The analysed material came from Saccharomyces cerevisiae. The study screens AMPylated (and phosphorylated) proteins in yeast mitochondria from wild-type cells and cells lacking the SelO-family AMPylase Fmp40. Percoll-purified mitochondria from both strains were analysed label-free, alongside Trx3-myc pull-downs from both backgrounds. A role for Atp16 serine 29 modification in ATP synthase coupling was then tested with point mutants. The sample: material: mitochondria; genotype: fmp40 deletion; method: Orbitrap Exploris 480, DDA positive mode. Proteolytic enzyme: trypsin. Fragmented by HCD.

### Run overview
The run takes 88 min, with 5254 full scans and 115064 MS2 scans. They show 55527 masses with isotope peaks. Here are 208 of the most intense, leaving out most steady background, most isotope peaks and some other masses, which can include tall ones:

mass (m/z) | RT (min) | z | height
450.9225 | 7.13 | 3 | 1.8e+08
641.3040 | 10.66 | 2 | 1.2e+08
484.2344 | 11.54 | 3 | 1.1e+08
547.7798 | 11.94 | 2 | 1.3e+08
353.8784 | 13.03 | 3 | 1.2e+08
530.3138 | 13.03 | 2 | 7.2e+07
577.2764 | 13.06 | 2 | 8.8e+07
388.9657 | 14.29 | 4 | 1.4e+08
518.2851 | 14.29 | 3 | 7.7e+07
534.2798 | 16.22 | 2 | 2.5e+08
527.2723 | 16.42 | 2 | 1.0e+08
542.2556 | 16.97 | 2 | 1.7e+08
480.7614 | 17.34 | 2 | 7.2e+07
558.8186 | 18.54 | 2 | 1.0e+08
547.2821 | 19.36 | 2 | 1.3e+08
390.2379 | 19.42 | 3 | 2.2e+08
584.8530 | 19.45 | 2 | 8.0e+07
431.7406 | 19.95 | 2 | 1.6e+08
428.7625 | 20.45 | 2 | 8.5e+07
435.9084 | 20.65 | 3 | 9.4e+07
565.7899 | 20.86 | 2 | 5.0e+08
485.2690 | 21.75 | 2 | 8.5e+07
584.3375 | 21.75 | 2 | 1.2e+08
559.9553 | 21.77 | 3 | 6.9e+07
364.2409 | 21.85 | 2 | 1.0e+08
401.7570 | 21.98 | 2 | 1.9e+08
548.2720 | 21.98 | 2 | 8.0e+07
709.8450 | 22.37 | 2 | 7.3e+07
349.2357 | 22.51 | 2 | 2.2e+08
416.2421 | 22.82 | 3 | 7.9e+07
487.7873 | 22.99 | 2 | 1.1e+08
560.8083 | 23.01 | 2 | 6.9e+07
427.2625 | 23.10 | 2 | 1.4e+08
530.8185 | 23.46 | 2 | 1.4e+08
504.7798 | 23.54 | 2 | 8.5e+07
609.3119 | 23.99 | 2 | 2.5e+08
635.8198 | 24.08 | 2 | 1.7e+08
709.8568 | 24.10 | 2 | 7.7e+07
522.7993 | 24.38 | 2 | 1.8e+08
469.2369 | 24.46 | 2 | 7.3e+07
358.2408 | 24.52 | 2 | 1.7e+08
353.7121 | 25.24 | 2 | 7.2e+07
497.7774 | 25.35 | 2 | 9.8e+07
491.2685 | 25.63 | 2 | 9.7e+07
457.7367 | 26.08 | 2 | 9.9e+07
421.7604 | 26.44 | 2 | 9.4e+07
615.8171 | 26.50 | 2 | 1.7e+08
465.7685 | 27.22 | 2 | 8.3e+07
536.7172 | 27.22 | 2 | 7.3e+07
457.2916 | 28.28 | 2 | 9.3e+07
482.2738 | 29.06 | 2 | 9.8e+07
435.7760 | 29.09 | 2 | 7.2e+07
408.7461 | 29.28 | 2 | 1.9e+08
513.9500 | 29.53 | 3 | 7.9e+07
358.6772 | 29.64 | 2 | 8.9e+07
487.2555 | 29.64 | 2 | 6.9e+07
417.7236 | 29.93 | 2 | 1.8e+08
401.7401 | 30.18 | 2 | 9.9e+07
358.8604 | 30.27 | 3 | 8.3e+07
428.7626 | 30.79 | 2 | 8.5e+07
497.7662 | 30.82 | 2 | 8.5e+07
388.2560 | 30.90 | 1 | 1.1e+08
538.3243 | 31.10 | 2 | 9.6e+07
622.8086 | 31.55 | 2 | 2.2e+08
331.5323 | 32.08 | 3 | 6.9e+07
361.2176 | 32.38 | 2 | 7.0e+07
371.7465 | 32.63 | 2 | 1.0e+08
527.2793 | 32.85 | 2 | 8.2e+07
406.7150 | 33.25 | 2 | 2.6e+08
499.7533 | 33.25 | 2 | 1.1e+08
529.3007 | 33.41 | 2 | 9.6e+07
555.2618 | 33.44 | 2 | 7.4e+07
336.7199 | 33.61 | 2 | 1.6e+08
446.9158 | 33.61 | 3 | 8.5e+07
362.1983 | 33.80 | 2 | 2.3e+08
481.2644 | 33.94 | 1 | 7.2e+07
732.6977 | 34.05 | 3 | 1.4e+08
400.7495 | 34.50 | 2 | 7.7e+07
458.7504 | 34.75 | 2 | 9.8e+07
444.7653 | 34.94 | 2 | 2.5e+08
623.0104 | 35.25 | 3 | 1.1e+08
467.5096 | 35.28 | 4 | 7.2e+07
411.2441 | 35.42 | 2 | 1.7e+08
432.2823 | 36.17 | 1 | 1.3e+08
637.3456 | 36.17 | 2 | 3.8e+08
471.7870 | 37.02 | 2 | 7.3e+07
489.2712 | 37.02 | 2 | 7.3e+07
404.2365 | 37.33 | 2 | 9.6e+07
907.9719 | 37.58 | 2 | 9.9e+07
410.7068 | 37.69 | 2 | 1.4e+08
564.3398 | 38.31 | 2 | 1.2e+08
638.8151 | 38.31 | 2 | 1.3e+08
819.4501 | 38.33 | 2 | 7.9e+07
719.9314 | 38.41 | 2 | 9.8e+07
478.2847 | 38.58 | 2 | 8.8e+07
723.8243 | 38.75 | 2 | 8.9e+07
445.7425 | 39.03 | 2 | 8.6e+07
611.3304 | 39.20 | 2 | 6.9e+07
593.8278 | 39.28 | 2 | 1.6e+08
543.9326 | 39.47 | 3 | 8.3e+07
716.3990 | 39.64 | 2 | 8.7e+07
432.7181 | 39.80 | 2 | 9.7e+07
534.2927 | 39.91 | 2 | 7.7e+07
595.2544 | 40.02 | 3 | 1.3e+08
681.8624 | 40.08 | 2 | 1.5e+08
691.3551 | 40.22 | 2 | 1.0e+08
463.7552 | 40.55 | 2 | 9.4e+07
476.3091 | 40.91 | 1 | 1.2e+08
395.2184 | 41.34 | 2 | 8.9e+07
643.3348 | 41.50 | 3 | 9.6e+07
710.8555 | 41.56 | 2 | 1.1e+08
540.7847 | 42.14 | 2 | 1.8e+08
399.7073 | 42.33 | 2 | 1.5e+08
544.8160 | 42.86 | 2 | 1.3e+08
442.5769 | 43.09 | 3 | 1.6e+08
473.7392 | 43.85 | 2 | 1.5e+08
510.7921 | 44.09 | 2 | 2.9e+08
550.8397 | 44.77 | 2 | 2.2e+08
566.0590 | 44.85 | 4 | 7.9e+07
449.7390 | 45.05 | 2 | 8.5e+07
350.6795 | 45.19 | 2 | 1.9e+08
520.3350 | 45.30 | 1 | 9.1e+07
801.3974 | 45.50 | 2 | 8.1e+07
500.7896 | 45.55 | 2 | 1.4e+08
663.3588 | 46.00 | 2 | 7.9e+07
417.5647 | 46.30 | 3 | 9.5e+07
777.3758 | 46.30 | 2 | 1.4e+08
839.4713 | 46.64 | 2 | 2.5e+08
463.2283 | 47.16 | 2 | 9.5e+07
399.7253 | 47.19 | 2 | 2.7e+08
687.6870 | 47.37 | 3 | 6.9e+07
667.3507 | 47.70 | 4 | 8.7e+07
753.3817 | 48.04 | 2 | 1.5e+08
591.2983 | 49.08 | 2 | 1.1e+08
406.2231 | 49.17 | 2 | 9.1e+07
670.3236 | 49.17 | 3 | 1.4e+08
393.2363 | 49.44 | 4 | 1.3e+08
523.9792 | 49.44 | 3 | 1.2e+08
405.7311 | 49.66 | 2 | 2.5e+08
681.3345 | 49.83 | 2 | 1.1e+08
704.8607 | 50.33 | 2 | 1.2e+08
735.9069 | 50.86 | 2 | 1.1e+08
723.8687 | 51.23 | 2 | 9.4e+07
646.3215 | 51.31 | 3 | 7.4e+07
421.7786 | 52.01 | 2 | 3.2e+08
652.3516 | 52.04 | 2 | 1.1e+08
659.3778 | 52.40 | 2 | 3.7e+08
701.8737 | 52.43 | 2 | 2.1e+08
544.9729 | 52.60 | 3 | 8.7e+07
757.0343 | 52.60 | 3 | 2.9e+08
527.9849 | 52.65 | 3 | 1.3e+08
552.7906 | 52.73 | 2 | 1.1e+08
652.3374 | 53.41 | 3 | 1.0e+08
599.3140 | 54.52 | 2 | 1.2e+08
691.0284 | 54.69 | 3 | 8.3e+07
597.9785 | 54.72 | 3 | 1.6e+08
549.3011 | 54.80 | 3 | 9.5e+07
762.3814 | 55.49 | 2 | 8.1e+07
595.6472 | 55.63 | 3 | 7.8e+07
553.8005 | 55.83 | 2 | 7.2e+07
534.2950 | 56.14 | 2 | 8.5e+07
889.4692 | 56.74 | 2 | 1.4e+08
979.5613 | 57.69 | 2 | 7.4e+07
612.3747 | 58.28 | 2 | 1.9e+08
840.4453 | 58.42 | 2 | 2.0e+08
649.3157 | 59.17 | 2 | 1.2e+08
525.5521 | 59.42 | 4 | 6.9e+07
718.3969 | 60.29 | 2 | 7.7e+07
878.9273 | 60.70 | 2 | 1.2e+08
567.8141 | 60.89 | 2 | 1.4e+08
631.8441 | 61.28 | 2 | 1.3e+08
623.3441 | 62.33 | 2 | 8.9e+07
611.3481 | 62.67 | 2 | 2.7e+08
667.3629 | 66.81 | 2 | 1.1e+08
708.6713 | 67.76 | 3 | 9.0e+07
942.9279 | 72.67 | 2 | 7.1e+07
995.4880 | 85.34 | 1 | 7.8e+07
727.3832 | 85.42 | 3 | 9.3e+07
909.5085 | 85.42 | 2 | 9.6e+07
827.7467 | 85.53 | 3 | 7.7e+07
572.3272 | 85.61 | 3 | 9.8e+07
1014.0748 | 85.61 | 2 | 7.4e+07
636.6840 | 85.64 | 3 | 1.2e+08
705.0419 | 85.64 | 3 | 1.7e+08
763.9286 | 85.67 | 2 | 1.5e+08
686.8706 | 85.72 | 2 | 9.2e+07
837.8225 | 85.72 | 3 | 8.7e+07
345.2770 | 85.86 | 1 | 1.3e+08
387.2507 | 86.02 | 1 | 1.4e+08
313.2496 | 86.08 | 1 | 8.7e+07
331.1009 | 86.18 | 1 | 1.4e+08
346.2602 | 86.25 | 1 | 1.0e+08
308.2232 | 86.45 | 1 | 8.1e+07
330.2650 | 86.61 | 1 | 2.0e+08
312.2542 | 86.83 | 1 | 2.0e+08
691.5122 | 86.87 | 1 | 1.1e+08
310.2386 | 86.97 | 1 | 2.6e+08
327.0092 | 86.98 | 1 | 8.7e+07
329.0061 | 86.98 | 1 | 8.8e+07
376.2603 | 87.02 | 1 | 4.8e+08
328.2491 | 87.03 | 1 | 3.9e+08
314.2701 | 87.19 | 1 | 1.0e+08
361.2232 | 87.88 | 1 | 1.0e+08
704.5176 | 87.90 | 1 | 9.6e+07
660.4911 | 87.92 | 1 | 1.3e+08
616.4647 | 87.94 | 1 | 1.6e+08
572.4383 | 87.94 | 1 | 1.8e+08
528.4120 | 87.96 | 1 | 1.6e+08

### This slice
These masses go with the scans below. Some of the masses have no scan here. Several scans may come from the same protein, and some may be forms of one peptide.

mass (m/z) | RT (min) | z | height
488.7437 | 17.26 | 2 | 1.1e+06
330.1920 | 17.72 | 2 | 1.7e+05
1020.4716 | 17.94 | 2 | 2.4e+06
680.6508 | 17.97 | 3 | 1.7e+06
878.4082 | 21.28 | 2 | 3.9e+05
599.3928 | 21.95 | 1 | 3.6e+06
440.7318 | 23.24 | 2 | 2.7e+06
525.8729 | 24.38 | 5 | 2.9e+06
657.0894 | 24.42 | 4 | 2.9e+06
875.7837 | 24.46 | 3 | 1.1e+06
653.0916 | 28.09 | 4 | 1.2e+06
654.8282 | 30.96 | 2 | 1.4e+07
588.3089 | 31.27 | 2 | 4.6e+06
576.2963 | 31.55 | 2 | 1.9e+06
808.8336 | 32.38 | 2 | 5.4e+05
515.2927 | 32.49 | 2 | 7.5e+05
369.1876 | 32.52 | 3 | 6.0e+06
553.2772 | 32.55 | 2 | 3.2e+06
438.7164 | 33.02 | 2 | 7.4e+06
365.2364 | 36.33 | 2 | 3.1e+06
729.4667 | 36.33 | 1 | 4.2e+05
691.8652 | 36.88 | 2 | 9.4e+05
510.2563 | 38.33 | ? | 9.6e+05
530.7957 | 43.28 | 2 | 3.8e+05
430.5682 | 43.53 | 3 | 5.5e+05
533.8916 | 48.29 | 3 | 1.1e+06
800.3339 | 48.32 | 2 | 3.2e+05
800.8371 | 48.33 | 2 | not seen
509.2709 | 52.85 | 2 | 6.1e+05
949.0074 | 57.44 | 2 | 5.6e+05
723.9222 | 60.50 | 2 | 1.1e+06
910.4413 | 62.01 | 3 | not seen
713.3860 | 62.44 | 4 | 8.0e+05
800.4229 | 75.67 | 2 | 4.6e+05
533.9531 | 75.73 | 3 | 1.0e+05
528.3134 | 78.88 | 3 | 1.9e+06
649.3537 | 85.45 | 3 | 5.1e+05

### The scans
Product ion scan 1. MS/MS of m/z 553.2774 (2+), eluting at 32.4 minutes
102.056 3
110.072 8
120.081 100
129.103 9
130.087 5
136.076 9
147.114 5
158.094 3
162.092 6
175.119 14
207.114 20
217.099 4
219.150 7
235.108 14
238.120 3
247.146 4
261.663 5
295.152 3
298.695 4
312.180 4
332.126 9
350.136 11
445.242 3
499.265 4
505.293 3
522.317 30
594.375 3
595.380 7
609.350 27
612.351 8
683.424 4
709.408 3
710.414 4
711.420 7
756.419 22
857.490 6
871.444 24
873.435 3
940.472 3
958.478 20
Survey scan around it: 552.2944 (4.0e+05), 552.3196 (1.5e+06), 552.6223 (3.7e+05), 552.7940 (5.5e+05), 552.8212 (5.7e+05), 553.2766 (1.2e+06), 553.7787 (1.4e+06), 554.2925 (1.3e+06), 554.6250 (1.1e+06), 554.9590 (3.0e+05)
First choice: FSDFSPLHR - confident
Assignments: {"imm F": 120.081, "y4": 522.317, "y5": 609.350, "y7": 871.444, "y6": 756.419, "a2": 207.114, "y8": 958.478, "b2": 235.108, "y1": 175.119, "b3": 350.136, "b3-H2O": 332.126, "imm H": 110.072, "y4++": 261.663, "b2-H2O": 217.099, "y2": 312.180, "y8-H2O": 940.472, "y2-NH3": 295.152, "y1-NH3": 158.094, "y4-NH3": 505.293}

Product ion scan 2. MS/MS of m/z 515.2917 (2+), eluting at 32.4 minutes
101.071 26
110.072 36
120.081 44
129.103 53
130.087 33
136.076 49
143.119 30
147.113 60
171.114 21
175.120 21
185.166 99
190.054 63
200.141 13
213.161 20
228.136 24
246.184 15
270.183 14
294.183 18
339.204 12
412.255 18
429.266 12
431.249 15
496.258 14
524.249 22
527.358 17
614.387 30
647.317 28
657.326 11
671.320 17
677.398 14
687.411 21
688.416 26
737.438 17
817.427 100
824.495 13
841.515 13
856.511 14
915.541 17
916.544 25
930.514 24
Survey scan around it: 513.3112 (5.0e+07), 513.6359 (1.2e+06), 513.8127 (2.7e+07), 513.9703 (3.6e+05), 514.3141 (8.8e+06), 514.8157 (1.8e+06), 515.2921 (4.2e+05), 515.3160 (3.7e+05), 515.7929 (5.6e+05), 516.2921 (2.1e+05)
First choice: VLGLSEHFK - confident
Assignments: {"y7": 817.427, "a2": 185.166, "y1": 147.113, "y1-H2O": 129.103, "imm F": 120.081, "imm H": 110.072, "y1-NH3": 130.087, "LG-CO internal": 143.119, "y5": 647.317, "y8": 930.514, "LG internal": 171.114, "b2": 213.161, "y2": 294.183, "y3": 431.249, "b3": 270.183}

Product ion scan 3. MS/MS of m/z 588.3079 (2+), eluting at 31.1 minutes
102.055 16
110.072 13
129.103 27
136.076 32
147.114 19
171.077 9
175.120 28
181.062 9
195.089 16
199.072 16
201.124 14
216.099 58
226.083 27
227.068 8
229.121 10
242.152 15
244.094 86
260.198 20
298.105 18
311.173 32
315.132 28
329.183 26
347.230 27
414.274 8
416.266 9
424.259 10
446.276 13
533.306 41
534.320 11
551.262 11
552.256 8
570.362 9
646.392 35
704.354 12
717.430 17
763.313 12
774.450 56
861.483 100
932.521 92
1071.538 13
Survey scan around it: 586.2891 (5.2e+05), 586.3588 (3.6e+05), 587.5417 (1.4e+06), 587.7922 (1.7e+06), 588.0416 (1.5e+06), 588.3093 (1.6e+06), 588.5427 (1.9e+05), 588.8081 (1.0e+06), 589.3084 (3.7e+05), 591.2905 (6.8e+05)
First choice: NEASGALSGLTR - confident
Assignments: {"y9": 861.483, "y10": 932.521, "b2": 244.094, "a2": 216.099, "y8": 774.450, "y5": 533.306, "y6": 646.392, "b3": 315.132, "y1": 175.120, "b2-H2O": 226.083, "SGAL internal": 329.183, "b3-NH3": 298.105, "y7": 717.430, "imm E": 102.055, "GAL internal": 242.152, "LS internal": 201.124, "y4": 446.276, "b2-NH3": 227.068}

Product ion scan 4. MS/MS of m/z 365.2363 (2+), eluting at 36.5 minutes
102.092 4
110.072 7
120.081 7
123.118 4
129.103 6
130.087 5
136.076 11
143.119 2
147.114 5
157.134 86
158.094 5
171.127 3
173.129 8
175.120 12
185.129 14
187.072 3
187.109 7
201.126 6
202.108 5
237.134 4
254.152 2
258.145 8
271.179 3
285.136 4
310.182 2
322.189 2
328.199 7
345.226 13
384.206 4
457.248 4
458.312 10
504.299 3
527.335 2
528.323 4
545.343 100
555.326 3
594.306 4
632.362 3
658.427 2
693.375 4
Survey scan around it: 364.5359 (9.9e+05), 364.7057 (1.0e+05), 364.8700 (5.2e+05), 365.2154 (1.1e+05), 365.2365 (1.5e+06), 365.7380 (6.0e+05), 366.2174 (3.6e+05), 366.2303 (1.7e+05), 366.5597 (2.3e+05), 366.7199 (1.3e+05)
First choice: AISLGLR - confident
Assignments: {"y5": 545.343, "a2": 157.134, "b2": 185.129, "y3": 345.226, "y1": 175.120, "y4": 458.312, "SLG internal": 258.145, "IS-CO internal": 173.129, "y3-NH3": 328.199, "IS internal": 201.126, "y1-NH3": 158.094, "y2-NH3": 271.179, "y6": 658.427, "b3-H2O": 254.152, "y5-H2O": 527.335}

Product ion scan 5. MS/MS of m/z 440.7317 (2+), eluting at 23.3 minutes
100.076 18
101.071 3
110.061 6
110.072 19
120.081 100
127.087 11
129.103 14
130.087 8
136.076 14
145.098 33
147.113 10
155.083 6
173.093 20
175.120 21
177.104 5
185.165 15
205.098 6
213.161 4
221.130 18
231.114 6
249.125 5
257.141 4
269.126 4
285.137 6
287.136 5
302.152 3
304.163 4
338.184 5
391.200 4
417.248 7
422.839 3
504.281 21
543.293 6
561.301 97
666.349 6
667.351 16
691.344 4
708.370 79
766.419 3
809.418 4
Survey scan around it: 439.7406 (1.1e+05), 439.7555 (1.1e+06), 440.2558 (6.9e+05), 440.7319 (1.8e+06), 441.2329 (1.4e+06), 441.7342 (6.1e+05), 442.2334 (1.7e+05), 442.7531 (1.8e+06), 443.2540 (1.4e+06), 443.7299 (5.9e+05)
First choice: ATFGSIER - confident
Assignments: {"imm F": 120.081, "y5": 561.301, "y6": 708.370, "a2": 145.098, "y1": 175.120, "y4": 504.281, "b2": 173.093, "TF-CO internal": 221.130, "y3": 417.248, "b2-H2O": 155.083, "y5-H2O": 543.293, "TF-H2O internal": 231.114, "FG internal": 205.098, "FG-CO internal": 177.104, "y2-NH3": 287.136, "TF internal": 249.125, "y2": 304.163, "y6-NH3": 691.344, "y7": 809.418, "b3-H2O": 302.152}

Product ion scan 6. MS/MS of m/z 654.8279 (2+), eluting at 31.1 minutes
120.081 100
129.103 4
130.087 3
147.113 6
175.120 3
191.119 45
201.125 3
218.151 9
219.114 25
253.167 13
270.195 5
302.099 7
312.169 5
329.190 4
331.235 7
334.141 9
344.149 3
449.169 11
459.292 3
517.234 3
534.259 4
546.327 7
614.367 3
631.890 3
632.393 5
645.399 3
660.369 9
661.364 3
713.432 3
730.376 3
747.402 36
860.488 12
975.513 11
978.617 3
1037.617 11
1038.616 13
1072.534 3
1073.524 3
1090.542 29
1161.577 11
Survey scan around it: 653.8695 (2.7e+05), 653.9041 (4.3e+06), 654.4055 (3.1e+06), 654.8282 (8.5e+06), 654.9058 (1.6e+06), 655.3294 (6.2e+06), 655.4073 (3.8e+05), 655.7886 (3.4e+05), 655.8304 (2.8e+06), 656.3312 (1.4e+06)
First choice: FADDLSNSQLAK - confident
Assignments: {"imm F": 120.081, "a2": 191.119, "y7": 747.402, "y10": 1090.542, "b2": 219.114, "y8": 860.488, "b4": 449.169, "y11": 1161.577, "y9": 975.513, "y6": 660.369, "b3": 334.141, "y2": 218.151, "ADD internal": 302.099, "y5": 546.327, "y3": 331.235, "y1": 147.113, "y1-H2O": 129.103, "y2-NH3": 201.125, "y1-NH3": 130.087, "DDL internal": 344.149, "y7-NH3": 730.376, "y10-NH3": 1073.524, "y4": 459.292, "y10-H2O": 1072.534}
Likely also present: LRPNIVIATPGR/2 at m/z 653.91, with y1 175.120, b2 270.195, y6 614.367, y7 713.432, b9 978.617, y10 1037.617

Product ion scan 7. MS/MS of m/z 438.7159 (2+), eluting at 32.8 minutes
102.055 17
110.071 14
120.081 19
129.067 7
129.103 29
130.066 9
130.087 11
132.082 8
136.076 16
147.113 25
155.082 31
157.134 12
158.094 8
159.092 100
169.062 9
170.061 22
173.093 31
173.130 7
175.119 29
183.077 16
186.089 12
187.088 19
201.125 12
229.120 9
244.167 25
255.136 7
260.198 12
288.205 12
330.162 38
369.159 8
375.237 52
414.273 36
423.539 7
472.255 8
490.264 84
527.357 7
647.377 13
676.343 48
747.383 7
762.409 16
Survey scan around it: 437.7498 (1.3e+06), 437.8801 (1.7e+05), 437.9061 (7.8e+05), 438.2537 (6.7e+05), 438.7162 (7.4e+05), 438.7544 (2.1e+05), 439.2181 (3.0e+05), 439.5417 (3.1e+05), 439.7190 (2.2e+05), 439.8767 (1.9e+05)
First choice: EAWDSIR - confident
Assignments: {"imm W": 159.092, "y4": 490.264, "y3": 375.237, "y5": 676.343, "y5-NH3++": 330.162, "a2": 173.093, "y1": 175.119, "a1": 102.055, "b2-H2O": 183.077, "SI internal": 201.125, "y2": 288.205, "b3-H2O": 369.159, "y1-NH3": 158.094, "y4-H2O": 472.255, "y6": 747.383, "SI-CO internal": 173.130}

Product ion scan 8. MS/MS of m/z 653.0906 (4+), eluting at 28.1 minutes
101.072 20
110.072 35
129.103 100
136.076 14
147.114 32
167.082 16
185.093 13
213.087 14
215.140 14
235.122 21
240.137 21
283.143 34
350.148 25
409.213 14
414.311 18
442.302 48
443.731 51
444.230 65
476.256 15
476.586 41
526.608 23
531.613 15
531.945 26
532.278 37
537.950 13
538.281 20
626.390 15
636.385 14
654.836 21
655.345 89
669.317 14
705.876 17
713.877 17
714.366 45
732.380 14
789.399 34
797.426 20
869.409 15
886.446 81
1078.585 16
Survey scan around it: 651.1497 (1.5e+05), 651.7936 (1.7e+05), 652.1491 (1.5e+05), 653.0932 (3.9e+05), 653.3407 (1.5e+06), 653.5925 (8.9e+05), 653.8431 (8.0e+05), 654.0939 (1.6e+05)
First choice: KEKPMLHNVPHDPSLPGQWEAAK - tentative
Assignments: {"y1-H2O": 129.103, "y8": 886.446, "y8++": 443.731, "y6-H2O": 714.366, "imm H": 110.072, "PGQ internal": 283.143, "y7": 789.399, "y1": 147.114, "PHD internal": 350.148, "b2-H2O": 240.137, "imm Q": 101.072, "b12++": 713.877, "b12+++": 476.256, "y6": 732.380}

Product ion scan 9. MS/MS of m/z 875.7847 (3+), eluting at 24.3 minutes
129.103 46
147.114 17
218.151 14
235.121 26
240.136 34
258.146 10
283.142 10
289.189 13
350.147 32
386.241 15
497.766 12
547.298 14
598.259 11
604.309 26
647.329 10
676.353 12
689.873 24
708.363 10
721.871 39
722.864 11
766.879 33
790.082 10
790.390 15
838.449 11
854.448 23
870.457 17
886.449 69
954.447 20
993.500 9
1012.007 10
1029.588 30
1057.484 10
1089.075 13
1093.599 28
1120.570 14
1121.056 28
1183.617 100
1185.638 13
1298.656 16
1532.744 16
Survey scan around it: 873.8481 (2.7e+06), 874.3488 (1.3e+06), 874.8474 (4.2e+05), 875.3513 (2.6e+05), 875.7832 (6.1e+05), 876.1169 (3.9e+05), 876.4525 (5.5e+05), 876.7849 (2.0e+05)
First choice: KEKPM[Oxidation]LHNVPHDPSLPGQWEAAK - confident
Assignments: {"y11": 1183.617, "y8": 886.449, "y1-H2O": 129.103, "b12++": 721.871, "b2-H2O": 240.136, "y14++": 766.879, "PHD internal": 350.147, "b9-CH4SO": 1029.588, "b9": 1093.599, "PH internal": 235.121, "y5": 604.309, "precursor-CH4SO+++": 854.448, "y1": 147.114, "b15++": 870.457, "y12": 1298.656, "y14": 1532.744, "b3": 386.241, "b9++": 547.298, "y2": 218.151, "y20++": 1120.570, "y3": 289.189, "b8++": 497.766, "PGQ internal": 283.142, "b2": 258.146}

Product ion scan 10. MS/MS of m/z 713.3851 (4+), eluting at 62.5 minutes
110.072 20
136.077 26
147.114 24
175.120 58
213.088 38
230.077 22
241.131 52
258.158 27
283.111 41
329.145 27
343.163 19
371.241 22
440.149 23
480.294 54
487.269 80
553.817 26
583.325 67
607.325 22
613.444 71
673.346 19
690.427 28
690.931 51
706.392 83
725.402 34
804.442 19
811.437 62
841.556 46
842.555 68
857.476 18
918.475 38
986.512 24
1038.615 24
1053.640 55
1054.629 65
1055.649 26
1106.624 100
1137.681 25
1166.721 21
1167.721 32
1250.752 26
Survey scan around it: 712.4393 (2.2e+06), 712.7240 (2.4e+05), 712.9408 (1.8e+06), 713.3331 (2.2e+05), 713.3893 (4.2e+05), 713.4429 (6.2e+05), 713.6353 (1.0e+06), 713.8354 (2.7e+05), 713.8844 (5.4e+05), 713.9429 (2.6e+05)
First choice: LLHENVPDLNSAVNDIPSTLDIPVHK - tentative
Assignments: {"y10": 1106.624, "b6": 706.392, "y4": 480.294, "b8": 918.475, "VND internal": 329.145, "y10++": 553.817, "y1": 147.114, "b5": 607.325, "imm H": 110.072, "ENV internal": 343.163}

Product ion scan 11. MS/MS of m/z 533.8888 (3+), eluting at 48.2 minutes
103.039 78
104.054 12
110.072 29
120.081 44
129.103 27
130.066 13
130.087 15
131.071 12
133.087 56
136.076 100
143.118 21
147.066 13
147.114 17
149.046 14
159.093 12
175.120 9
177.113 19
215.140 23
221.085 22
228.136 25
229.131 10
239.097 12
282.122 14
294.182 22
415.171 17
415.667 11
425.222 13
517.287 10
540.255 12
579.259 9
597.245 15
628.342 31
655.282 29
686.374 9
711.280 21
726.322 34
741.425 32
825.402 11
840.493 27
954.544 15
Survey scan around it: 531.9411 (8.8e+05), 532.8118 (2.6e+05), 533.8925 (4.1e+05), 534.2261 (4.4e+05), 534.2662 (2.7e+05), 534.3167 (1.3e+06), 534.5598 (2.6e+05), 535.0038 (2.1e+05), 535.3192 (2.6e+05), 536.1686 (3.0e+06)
First choice: SGHWENYADDMFK - fairly confident
Assignments: {"imm Y": 136.076, "imm F": 120.081, "y6": 726.322, "imm H": 110.072, "y5": 655.282, "y1-H2O": 129.103, "y2": 294.182, "b6": 711.280, "y1": 147.114, "y1-NH3": 130.087, "b5": 597.245, "b3": 282.122, "y3": 425.222, "imm W": 159.093, "imm M": 104.054, "y4": 540.255}

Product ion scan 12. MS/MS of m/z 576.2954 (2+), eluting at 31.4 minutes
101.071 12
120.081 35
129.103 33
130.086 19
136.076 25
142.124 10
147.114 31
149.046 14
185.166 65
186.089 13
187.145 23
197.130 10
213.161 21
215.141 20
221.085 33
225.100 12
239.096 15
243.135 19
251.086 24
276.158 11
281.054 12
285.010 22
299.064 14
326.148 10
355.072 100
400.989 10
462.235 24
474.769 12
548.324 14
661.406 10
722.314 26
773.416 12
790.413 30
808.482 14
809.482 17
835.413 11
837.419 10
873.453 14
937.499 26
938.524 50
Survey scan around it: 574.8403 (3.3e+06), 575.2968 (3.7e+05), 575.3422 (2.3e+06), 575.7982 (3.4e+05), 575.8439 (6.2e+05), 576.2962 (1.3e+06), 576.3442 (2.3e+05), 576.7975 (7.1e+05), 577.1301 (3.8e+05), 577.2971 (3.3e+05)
First choice: LTM[Oxidation]SQIWEK - confident
Assignments: {"y1-H2O": 129.103, "y1": 147.114, "y6": 790.413, "y3": 462.235, "a2": 187.145, "b2": 215.141, "y1-NH3": 130.086, "y7-CH4SO": 873.453, "imm Q": 101.071, "y2": 276.158, "b2-H2O": 197.130}

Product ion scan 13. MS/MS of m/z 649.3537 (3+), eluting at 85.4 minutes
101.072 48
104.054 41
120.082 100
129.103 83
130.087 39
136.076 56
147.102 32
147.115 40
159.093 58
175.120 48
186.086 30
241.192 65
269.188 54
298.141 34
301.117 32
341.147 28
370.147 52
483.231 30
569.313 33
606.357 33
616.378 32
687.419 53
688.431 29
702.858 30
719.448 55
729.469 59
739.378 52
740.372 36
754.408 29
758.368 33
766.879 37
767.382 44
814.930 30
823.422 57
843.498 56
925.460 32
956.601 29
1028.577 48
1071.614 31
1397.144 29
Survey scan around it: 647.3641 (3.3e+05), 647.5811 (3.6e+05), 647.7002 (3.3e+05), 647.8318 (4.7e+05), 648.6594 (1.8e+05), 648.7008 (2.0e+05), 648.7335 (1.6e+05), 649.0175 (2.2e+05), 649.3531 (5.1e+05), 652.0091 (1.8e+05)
First choice: none found

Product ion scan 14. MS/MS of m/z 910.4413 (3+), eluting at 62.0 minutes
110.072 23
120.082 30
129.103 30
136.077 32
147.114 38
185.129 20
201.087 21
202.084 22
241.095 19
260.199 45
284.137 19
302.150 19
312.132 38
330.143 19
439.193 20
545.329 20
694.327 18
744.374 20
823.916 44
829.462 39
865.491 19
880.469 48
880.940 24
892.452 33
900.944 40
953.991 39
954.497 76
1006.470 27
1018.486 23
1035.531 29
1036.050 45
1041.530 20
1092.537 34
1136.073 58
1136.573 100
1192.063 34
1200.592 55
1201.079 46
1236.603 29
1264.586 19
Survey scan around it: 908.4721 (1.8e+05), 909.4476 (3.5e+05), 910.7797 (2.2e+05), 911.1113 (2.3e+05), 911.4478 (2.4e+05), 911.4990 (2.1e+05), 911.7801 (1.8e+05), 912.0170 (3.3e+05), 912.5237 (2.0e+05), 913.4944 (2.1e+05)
First choice: GGSGAESNYFINFSTRPDHFIGDLK - confident
Assignments: {"y19++ 13C": 1136.573, "y16++ 13C": 954.497, "y19++": 1136.073, "y20++": 1200.592, "y15++": 880.469, "y2": 260.199, "y14++": 823.916, "y7": 829.462, "y16++": 953.991, "b5-H2O": 312.132, "y1": 147.114, "y20-NH3++": 1192.063, "y18++": 1092.537, "imm Y": 136.077, "y1-H2O": 129.103, "imm F": 120.082, "y17++": 1035.531, "imm H": 110.072, "b3": 202.084, "AE internal": 201.087, "y5": 545.329, "y9": 1041.530, "b5": 330.143, "b4-H2O": 241.095, "a5": 302.150}

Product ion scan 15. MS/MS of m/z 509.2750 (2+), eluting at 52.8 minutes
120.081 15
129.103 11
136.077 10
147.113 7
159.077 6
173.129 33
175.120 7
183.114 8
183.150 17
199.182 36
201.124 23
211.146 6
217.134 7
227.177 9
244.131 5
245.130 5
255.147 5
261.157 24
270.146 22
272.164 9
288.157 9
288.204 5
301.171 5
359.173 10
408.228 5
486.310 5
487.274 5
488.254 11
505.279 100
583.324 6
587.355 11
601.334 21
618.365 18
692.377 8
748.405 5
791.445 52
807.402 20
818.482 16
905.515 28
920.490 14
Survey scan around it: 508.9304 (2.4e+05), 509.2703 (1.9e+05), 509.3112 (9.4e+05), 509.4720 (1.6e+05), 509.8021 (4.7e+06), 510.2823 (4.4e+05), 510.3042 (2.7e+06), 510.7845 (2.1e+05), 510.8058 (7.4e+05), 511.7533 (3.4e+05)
First choice: PLDQFEIR - fairly confident
Assignments: {"y6": 807.402, "a2": 183.150, "imm F": 120.081, "y7": 920.490, "y5": 692.377, "y1": 175.120, "b2": 211.146, "y2": 288.204}

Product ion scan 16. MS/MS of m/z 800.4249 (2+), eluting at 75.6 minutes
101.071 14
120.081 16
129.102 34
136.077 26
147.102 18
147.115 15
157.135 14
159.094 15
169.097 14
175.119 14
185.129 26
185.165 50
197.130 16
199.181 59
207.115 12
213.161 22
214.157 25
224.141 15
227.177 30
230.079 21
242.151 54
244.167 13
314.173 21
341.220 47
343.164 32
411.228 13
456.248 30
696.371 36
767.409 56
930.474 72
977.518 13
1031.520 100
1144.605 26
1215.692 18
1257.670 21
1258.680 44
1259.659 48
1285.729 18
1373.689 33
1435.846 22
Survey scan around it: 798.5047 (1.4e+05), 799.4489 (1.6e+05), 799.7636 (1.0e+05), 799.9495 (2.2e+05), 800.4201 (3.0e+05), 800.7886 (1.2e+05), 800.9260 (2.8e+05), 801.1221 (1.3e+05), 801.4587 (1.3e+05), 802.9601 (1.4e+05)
First choice: LLNDLTYAFSSSLR - confident
Assignments: {"y9": 1031.520, "y8": 930.474, "a2": 199.181, "y7": 767.409, "b3": 341.220, "y6": 696.371, "y12": 1373.689, "LND internal": 343.164, "b2": 227.177, "b4": 456.248, "imm Y": 136.077, "y10": 1144.605, "ND internal": 230.079, "imm F": 120.081, "y1": 175.119}

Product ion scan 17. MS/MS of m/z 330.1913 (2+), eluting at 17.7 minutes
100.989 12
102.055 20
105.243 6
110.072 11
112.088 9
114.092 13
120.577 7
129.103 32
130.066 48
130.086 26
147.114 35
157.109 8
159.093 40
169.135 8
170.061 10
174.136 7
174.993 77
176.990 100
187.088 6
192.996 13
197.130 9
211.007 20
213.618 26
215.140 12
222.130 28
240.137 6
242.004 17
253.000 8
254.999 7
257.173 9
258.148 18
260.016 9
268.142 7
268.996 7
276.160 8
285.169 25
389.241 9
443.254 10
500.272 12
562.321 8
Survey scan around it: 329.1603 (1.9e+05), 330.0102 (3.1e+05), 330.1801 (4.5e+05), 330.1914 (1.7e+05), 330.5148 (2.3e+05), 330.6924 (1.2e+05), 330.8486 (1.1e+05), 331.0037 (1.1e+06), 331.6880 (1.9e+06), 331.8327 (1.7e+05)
First choice: no reliable match

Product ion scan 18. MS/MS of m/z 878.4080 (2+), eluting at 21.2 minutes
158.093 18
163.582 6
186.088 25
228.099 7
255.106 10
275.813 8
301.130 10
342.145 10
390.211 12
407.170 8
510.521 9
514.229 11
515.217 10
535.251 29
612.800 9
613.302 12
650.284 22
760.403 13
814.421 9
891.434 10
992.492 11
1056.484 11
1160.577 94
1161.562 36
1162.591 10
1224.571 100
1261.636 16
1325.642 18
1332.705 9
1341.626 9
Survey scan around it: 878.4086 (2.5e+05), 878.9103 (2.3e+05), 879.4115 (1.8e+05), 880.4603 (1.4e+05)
First choice: NASSATPATM[Oxidation]TSMVSQR - tentative; NASSATPATMTSM[Oxidation]VSQR - doubtful
Assignments for the first candidate: {"y11": 1224.571, "y11-CH4SO": 1160.577, "b2": 186.088, "a2": 158.093, "y12": 1325.642, "y3": 390.211, "y11++ 13C": 613.302, "b6-H2O": 514.229, "y9-CH4SO": 992.492, "y9": 1056.484, "y8-CH4SO": 891.434, "b3-H2O": 255.106, "b4-H2O": 342.145, "b6-NH3": 515.217, "y11++": 612.800}

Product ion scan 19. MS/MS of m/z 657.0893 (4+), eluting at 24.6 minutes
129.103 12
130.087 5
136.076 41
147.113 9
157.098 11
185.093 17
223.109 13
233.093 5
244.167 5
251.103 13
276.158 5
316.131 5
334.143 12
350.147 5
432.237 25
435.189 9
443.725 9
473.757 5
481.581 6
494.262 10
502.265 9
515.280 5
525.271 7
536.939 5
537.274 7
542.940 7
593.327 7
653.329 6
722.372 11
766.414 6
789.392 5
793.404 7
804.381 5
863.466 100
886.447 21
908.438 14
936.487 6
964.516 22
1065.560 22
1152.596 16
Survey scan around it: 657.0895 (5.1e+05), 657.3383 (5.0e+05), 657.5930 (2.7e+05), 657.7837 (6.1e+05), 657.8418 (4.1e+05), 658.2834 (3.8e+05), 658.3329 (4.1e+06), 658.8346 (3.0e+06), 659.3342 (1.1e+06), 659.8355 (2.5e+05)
First choice: KEKPM[Oxidation]LHNVPHDPSLPGQWEAAK - tentative
Assignments: {"y8": 886.447, "y1-H2O": 129.103, "y8++": 443.725, "y1": 147.113, "b14+++": 542.940, "b12+++": 481.581, "y7": 789.392, "y1-NH3": 130.087}
Likely also present: GDSM[Oxidation]DAEVAFEK/2 at m/z 657.78, with y2 276.158, y4 494.262, y5 593.327, y6 722.372, y8 908.438

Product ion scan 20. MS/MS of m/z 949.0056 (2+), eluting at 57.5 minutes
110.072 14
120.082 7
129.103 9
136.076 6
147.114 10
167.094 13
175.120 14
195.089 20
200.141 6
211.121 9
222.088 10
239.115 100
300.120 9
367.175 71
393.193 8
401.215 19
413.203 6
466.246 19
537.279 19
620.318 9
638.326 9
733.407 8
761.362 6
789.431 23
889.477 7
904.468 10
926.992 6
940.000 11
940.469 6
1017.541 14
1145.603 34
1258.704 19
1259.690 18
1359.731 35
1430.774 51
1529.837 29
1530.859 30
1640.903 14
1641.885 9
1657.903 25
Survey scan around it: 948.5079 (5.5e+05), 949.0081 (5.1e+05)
First choice: THQVATIQLDFQLPER at M+1 - confident
Assignments: {"b2": 239.115, "b3": 367.175, "y12": 1430.774, "y11": 1359.731, "y9": 1145.603, "y13": 1529.837, "y14": 1657.903, "y6": 789.431, "b4": 466.246, "b5": 537.279, "y3": 401.215, "y10": 1258.704, "y1": 175.120, "imm H": 110.072, "y8": 1017.541, "precursor-NH3++": 940.000, "y7": 904.468, "b6-H2O": 620.318, "a2": 211.121, "b6": 638.326, "b7-H2O": 733.407, "imm F": 120.082, "y15-NH3++": 889.477}

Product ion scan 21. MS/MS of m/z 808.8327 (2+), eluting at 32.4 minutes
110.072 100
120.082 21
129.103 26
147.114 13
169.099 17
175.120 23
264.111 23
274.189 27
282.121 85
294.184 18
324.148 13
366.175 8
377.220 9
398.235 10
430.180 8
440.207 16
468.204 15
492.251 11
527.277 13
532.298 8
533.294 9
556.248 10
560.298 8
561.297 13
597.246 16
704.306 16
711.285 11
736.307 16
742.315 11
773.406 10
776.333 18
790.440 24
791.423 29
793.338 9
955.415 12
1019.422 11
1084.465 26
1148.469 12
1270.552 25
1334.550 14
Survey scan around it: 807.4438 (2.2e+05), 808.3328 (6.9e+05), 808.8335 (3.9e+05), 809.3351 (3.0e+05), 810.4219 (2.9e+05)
First choice: SGHWENYADDM[Oxidation]FK at M+1 - confident
Assignments: {"imm H": 110.072, "b3": 282.121, "y9-CH4SO": 1084.465, "y1-H2O": 129.103, "y10-CH4SO": 1270.552, "b3-H2O": 264.111, "imm F": 120.082, "precursor-CH4SO++": 776.333, "y2": 294.184, "b5": 597.246, "a4": 440.207, "y11++": 736.307, "y11-CH4SO++": 704.306, "b4": 468.204, "y10": 1334.550, "y1": 147.114, "HW internal": 324.148, "y9": 1148.469, "b6": 711.285, "y4-CH4SO": 492.251, "y8": 1019.422, "y6": 742.315, "y4": 556.248, "y3-CH4SO": 377.220}

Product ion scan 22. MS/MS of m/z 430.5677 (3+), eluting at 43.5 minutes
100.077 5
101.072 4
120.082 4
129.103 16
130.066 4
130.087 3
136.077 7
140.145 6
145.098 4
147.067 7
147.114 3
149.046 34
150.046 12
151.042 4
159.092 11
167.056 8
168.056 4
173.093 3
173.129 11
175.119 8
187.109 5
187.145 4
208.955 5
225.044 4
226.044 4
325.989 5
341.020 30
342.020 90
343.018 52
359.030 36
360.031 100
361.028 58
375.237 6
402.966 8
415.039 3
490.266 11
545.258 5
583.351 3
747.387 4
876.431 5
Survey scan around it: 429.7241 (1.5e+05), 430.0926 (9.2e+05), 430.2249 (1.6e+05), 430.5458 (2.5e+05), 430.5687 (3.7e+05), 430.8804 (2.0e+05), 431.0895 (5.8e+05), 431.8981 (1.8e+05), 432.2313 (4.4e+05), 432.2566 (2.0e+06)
Relative to scan 7, the neutral mass is about 413.26 Da heavier. The peaks in common include that scan's y1, y3, y4 and y6.
First choice: ATLKEAWDSIR - fairly confident
Assignments: {"y4": 490.266, "imm W": 159.092, "y1": 175.119, "y3": 375.237, "y7": 876.431, "y6": 747.387, "a2": 145.098, "b2": 173.093}

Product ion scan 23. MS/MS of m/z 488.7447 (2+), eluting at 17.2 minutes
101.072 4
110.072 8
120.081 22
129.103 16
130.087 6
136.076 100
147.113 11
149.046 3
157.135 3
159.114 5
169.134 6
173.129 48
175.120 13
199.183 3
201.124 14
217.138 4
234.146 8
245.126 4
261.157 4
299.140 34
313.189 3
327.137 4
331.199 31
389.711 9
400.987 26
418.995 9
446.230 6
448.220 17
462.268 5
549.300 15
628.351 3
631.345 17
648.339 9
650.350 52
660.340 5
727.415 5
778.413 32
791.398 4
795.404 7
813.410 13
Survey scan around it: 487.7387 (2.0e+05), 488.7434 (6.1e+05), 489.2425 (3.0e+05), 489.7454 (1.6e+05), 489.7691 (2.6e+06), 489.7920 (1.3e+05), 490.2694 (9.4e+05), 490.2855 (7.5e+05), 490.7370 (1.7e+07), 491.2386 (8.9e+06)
First choice: YYTSSLSR - confident
Assignments: {"imm Y": 136.076, "y6": 650.350, "SL-CO internal": 173.129, "a2": 299.140, "y5": 549.300, "SL internal": 201.124, "y1": 175.120, "y7": 813.410, "y7-H2O": 795.404, "y4": 462.268, "b2": 327.137, "y2-NH3": 245.126}

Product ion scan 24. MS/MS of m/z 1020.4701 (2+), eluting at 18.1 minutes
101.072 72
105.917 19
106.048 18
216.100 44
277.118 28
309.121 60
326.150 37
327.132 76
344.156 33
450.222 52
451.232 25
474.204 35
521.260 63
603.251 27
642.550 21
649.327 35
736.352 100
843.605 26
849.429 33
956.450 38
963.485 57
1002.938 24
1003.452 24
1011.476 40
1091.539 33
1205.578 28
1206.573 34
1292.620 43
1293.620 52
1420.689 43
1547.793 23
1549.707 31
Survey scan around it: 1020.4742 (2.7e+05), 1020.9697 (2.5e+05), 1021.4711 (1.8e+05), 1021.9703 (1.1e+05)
First choice: QSQFEQSNQNLSQASSEK - confident
Assignments: {"y7": 736.352, "b3-NH3": 327.132, "a1": 101.072, "y5": 521.260, "y9": 963.485, "y4": 450.222, "y12 13C": 1293.620, "b2": 216.100, "y12": 1292.620, "y13": 1420.689, "precursor-H2O++": 1011.476, "y17++": 956.450, "b3-H2O": 326.150, "b4-NH3": 474.204, "y6": 649.327, "y11 13C": 1206.573, "y10": 1091.539, "b3": 344.156, "y8": 849.429, "y14": 1549.707, "FE internal": 277.118, "y11": 1205.578, "b5-NH3": 603.251}

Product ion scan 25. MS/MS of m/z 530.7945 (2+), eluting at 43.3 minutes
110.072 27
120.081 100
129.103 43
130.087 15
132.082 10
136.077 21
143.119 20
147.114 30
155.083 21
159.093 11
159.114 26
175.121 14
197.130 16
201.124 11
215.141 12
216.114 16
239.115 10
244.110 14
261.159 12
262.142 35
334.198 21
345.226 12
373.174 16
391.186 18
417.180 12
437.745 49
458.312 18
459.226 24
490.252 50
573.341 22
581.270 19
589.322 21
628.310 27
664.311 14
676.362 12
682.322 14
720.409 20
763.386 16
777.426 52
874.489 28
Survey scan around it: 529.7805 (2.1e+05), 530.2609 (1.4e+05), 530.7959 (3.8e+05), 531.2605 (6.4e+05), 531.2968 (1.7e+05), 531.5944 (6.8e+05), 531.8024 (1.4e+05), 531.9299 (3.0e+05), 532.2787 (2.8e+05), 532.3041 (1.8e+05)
First choice: VSPGFDIVAR - confident
Assignments: {"imm F": 120.081, "y7": 777.426, "y8++": 437.745, "y8": 874.489, "a2": 159.114, "y5": 573.341, "y6": 720.409, "y4": 458.312, "y1": 175.121, "y3": 345.226, "PGFD internal": 417.180}

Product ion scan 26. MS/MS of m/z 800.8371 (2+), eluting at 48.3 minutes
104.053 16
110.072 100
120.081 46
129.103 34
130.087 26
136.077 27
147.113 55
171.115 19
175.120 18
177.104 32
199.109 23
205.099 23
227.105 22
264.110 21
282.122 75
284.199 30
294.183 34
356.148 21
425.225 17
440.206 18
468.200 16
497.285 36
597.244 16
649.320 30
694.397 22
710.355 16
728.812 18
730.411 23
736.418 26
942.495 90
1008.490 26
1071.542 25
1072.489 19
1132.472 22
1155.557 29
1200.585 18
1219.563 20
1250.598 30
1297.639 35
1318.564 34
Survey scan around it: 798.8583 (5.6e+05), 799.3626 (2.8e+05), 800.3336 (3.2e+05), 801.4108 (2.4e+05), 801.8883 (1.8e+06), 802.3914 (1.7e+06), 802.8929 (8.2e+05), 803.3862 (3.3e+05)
First choice: SGHWENYADDMFK at M+1 - confident
Assignments: {"imm H": 110.072, "b3": 282.122, "y1": 147.113, "imm F": 120.081, "y2": 294.183, "y10": 1318.564, "y1-H2O": 129.103, "imm Y": 136.077, "y1-NH3": 130.087, "y9": 1132.472, "b6++": 356.148, "b3-H2O": 264.110, "a4": 440.206, "y3": 425.225, "imm M": 104.053, "b5": 597.244, "b4": 468.200}

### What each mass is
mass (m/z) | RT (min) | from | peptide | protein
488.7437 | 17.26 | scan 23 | YYTSSLSR | AAT1
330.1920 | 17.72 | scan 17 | unlabelled | -
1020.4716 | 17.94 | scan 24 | QSQFEQSNQNLSQASSEK | COX20
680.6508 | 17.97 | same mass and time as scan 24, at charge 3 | QSQFEQSNQNLSQASSEK | COX20
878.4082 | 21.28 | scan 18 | NASSATPATM[Oxidation]TSMVSQR (site uncertain) | MST1
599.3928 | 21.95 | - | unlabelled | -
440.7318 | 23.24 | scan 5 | ATFGSIER | MST1
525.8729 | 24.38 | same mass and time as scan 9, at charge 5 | KEKPM[Oxidation]LHNVPHDPSLPGQWEAAK | COX20
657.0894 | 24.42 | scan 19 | KEKPM[Oxidation]LHNVPHDPSLPGQWEAAK (uncertain) | COX20, if the peptide is right
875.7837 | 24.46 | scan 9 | KEKPM[Oxidation]LHNVPHDPSLPGQWEAAK | COX20
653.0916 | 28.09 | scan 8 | KEKPMLHNVPHDPSLPGQWEAAK (uncertain) | COX20, if the peptide is right
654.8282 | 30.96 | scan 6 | FADDLSNSQLAK | COX20
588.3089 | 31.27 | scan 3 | NEASGALSGLTR | MST1
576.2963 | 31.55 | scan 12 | LTM[Oxidation]SQIWEK | MST1
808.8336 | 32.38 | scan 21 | SGHWENYADDM[Oxidation]FK at M+1 | MST1
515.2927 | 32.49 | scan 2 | VLGLSEHFK | AAT1
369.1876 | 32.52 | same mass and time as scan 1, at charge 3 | FSDFSPLHR | MST1
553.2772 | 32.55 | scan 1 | FSDFSPLHR | MST1
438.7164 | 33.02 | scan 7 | EAWDSIR | COX20
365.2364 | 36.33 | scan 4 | AISLGLR | ATP6
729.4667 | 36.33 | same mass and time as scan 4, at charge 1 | AISLGLR | ATP6
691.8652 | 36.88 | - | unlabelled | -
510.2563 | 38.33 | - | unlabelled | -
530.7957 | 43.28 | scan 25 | VSPGFDIVAR | SHE10
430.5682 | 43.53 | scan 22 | ATLKEAWDSIR | COX20
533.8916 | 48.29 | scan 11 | SGHWENYADDMFK | MST1
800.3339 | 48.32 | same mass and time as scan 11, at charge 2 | SGHWENYADDMFK | MST1
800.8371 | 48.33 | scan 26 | SGHWENYADDMFK at M+1 | MST1
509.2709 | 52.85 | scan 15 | PLDQFEIR | ATP6
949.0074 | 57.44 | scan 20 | THQVATIQLDFQLPER at M+1 | MST1
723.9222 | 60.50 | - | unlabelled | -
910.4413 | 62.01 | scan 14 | GGSGAESNYFINFSTRPDHFIGDLK | MST1
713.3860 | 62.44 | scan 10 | LLHENVPDLNSAVNDIPSTLDIPVHK (uncertain) | MDM10, if the peptide is right
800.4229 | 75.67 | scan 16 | LLNDLTYAFSSSLR | MDM10
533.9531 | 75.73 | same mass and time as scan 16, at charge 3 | LLNDLTYAFSSSLR | MDM10
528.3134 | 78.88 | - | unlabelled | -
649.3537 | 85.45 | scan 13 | unlabelled | -

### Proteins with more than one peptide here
- Scans 1, 3, 5, 11, 12, 14, 18, 20, 21 and 26: 8 peptides of Threonine--tRNA ligase, mitochondrial (MST1, P07236). These scans cover residues 29-45, 103-115, 154-174, 216-240, 285-300, 321-328 and 445-453 of its 462 residues.
- Scans 2 and 23: 2 peptides of Aspartate aminotransferase, mitochondrial (AAT1, Q01802). These scans cover residues 15-22 and 31-39 of its 451 residues.
- Scans 4 and 15: 2 peptides of ATP synthase subunit a (ATP6, P00854). These scans cover residues 12-19 and 180-186 of its 259 residues.
- Scans 6, 7, 9, 22 and 24: 5 peptides of Cytochrome c oxidase assembly protein COX20, mitochondrial (COX20, Q04935). These scans cover residues 47-58, 63-73, 156-178 and 182-199 of its 205 residues. Scans 8 and 19 may belong here too.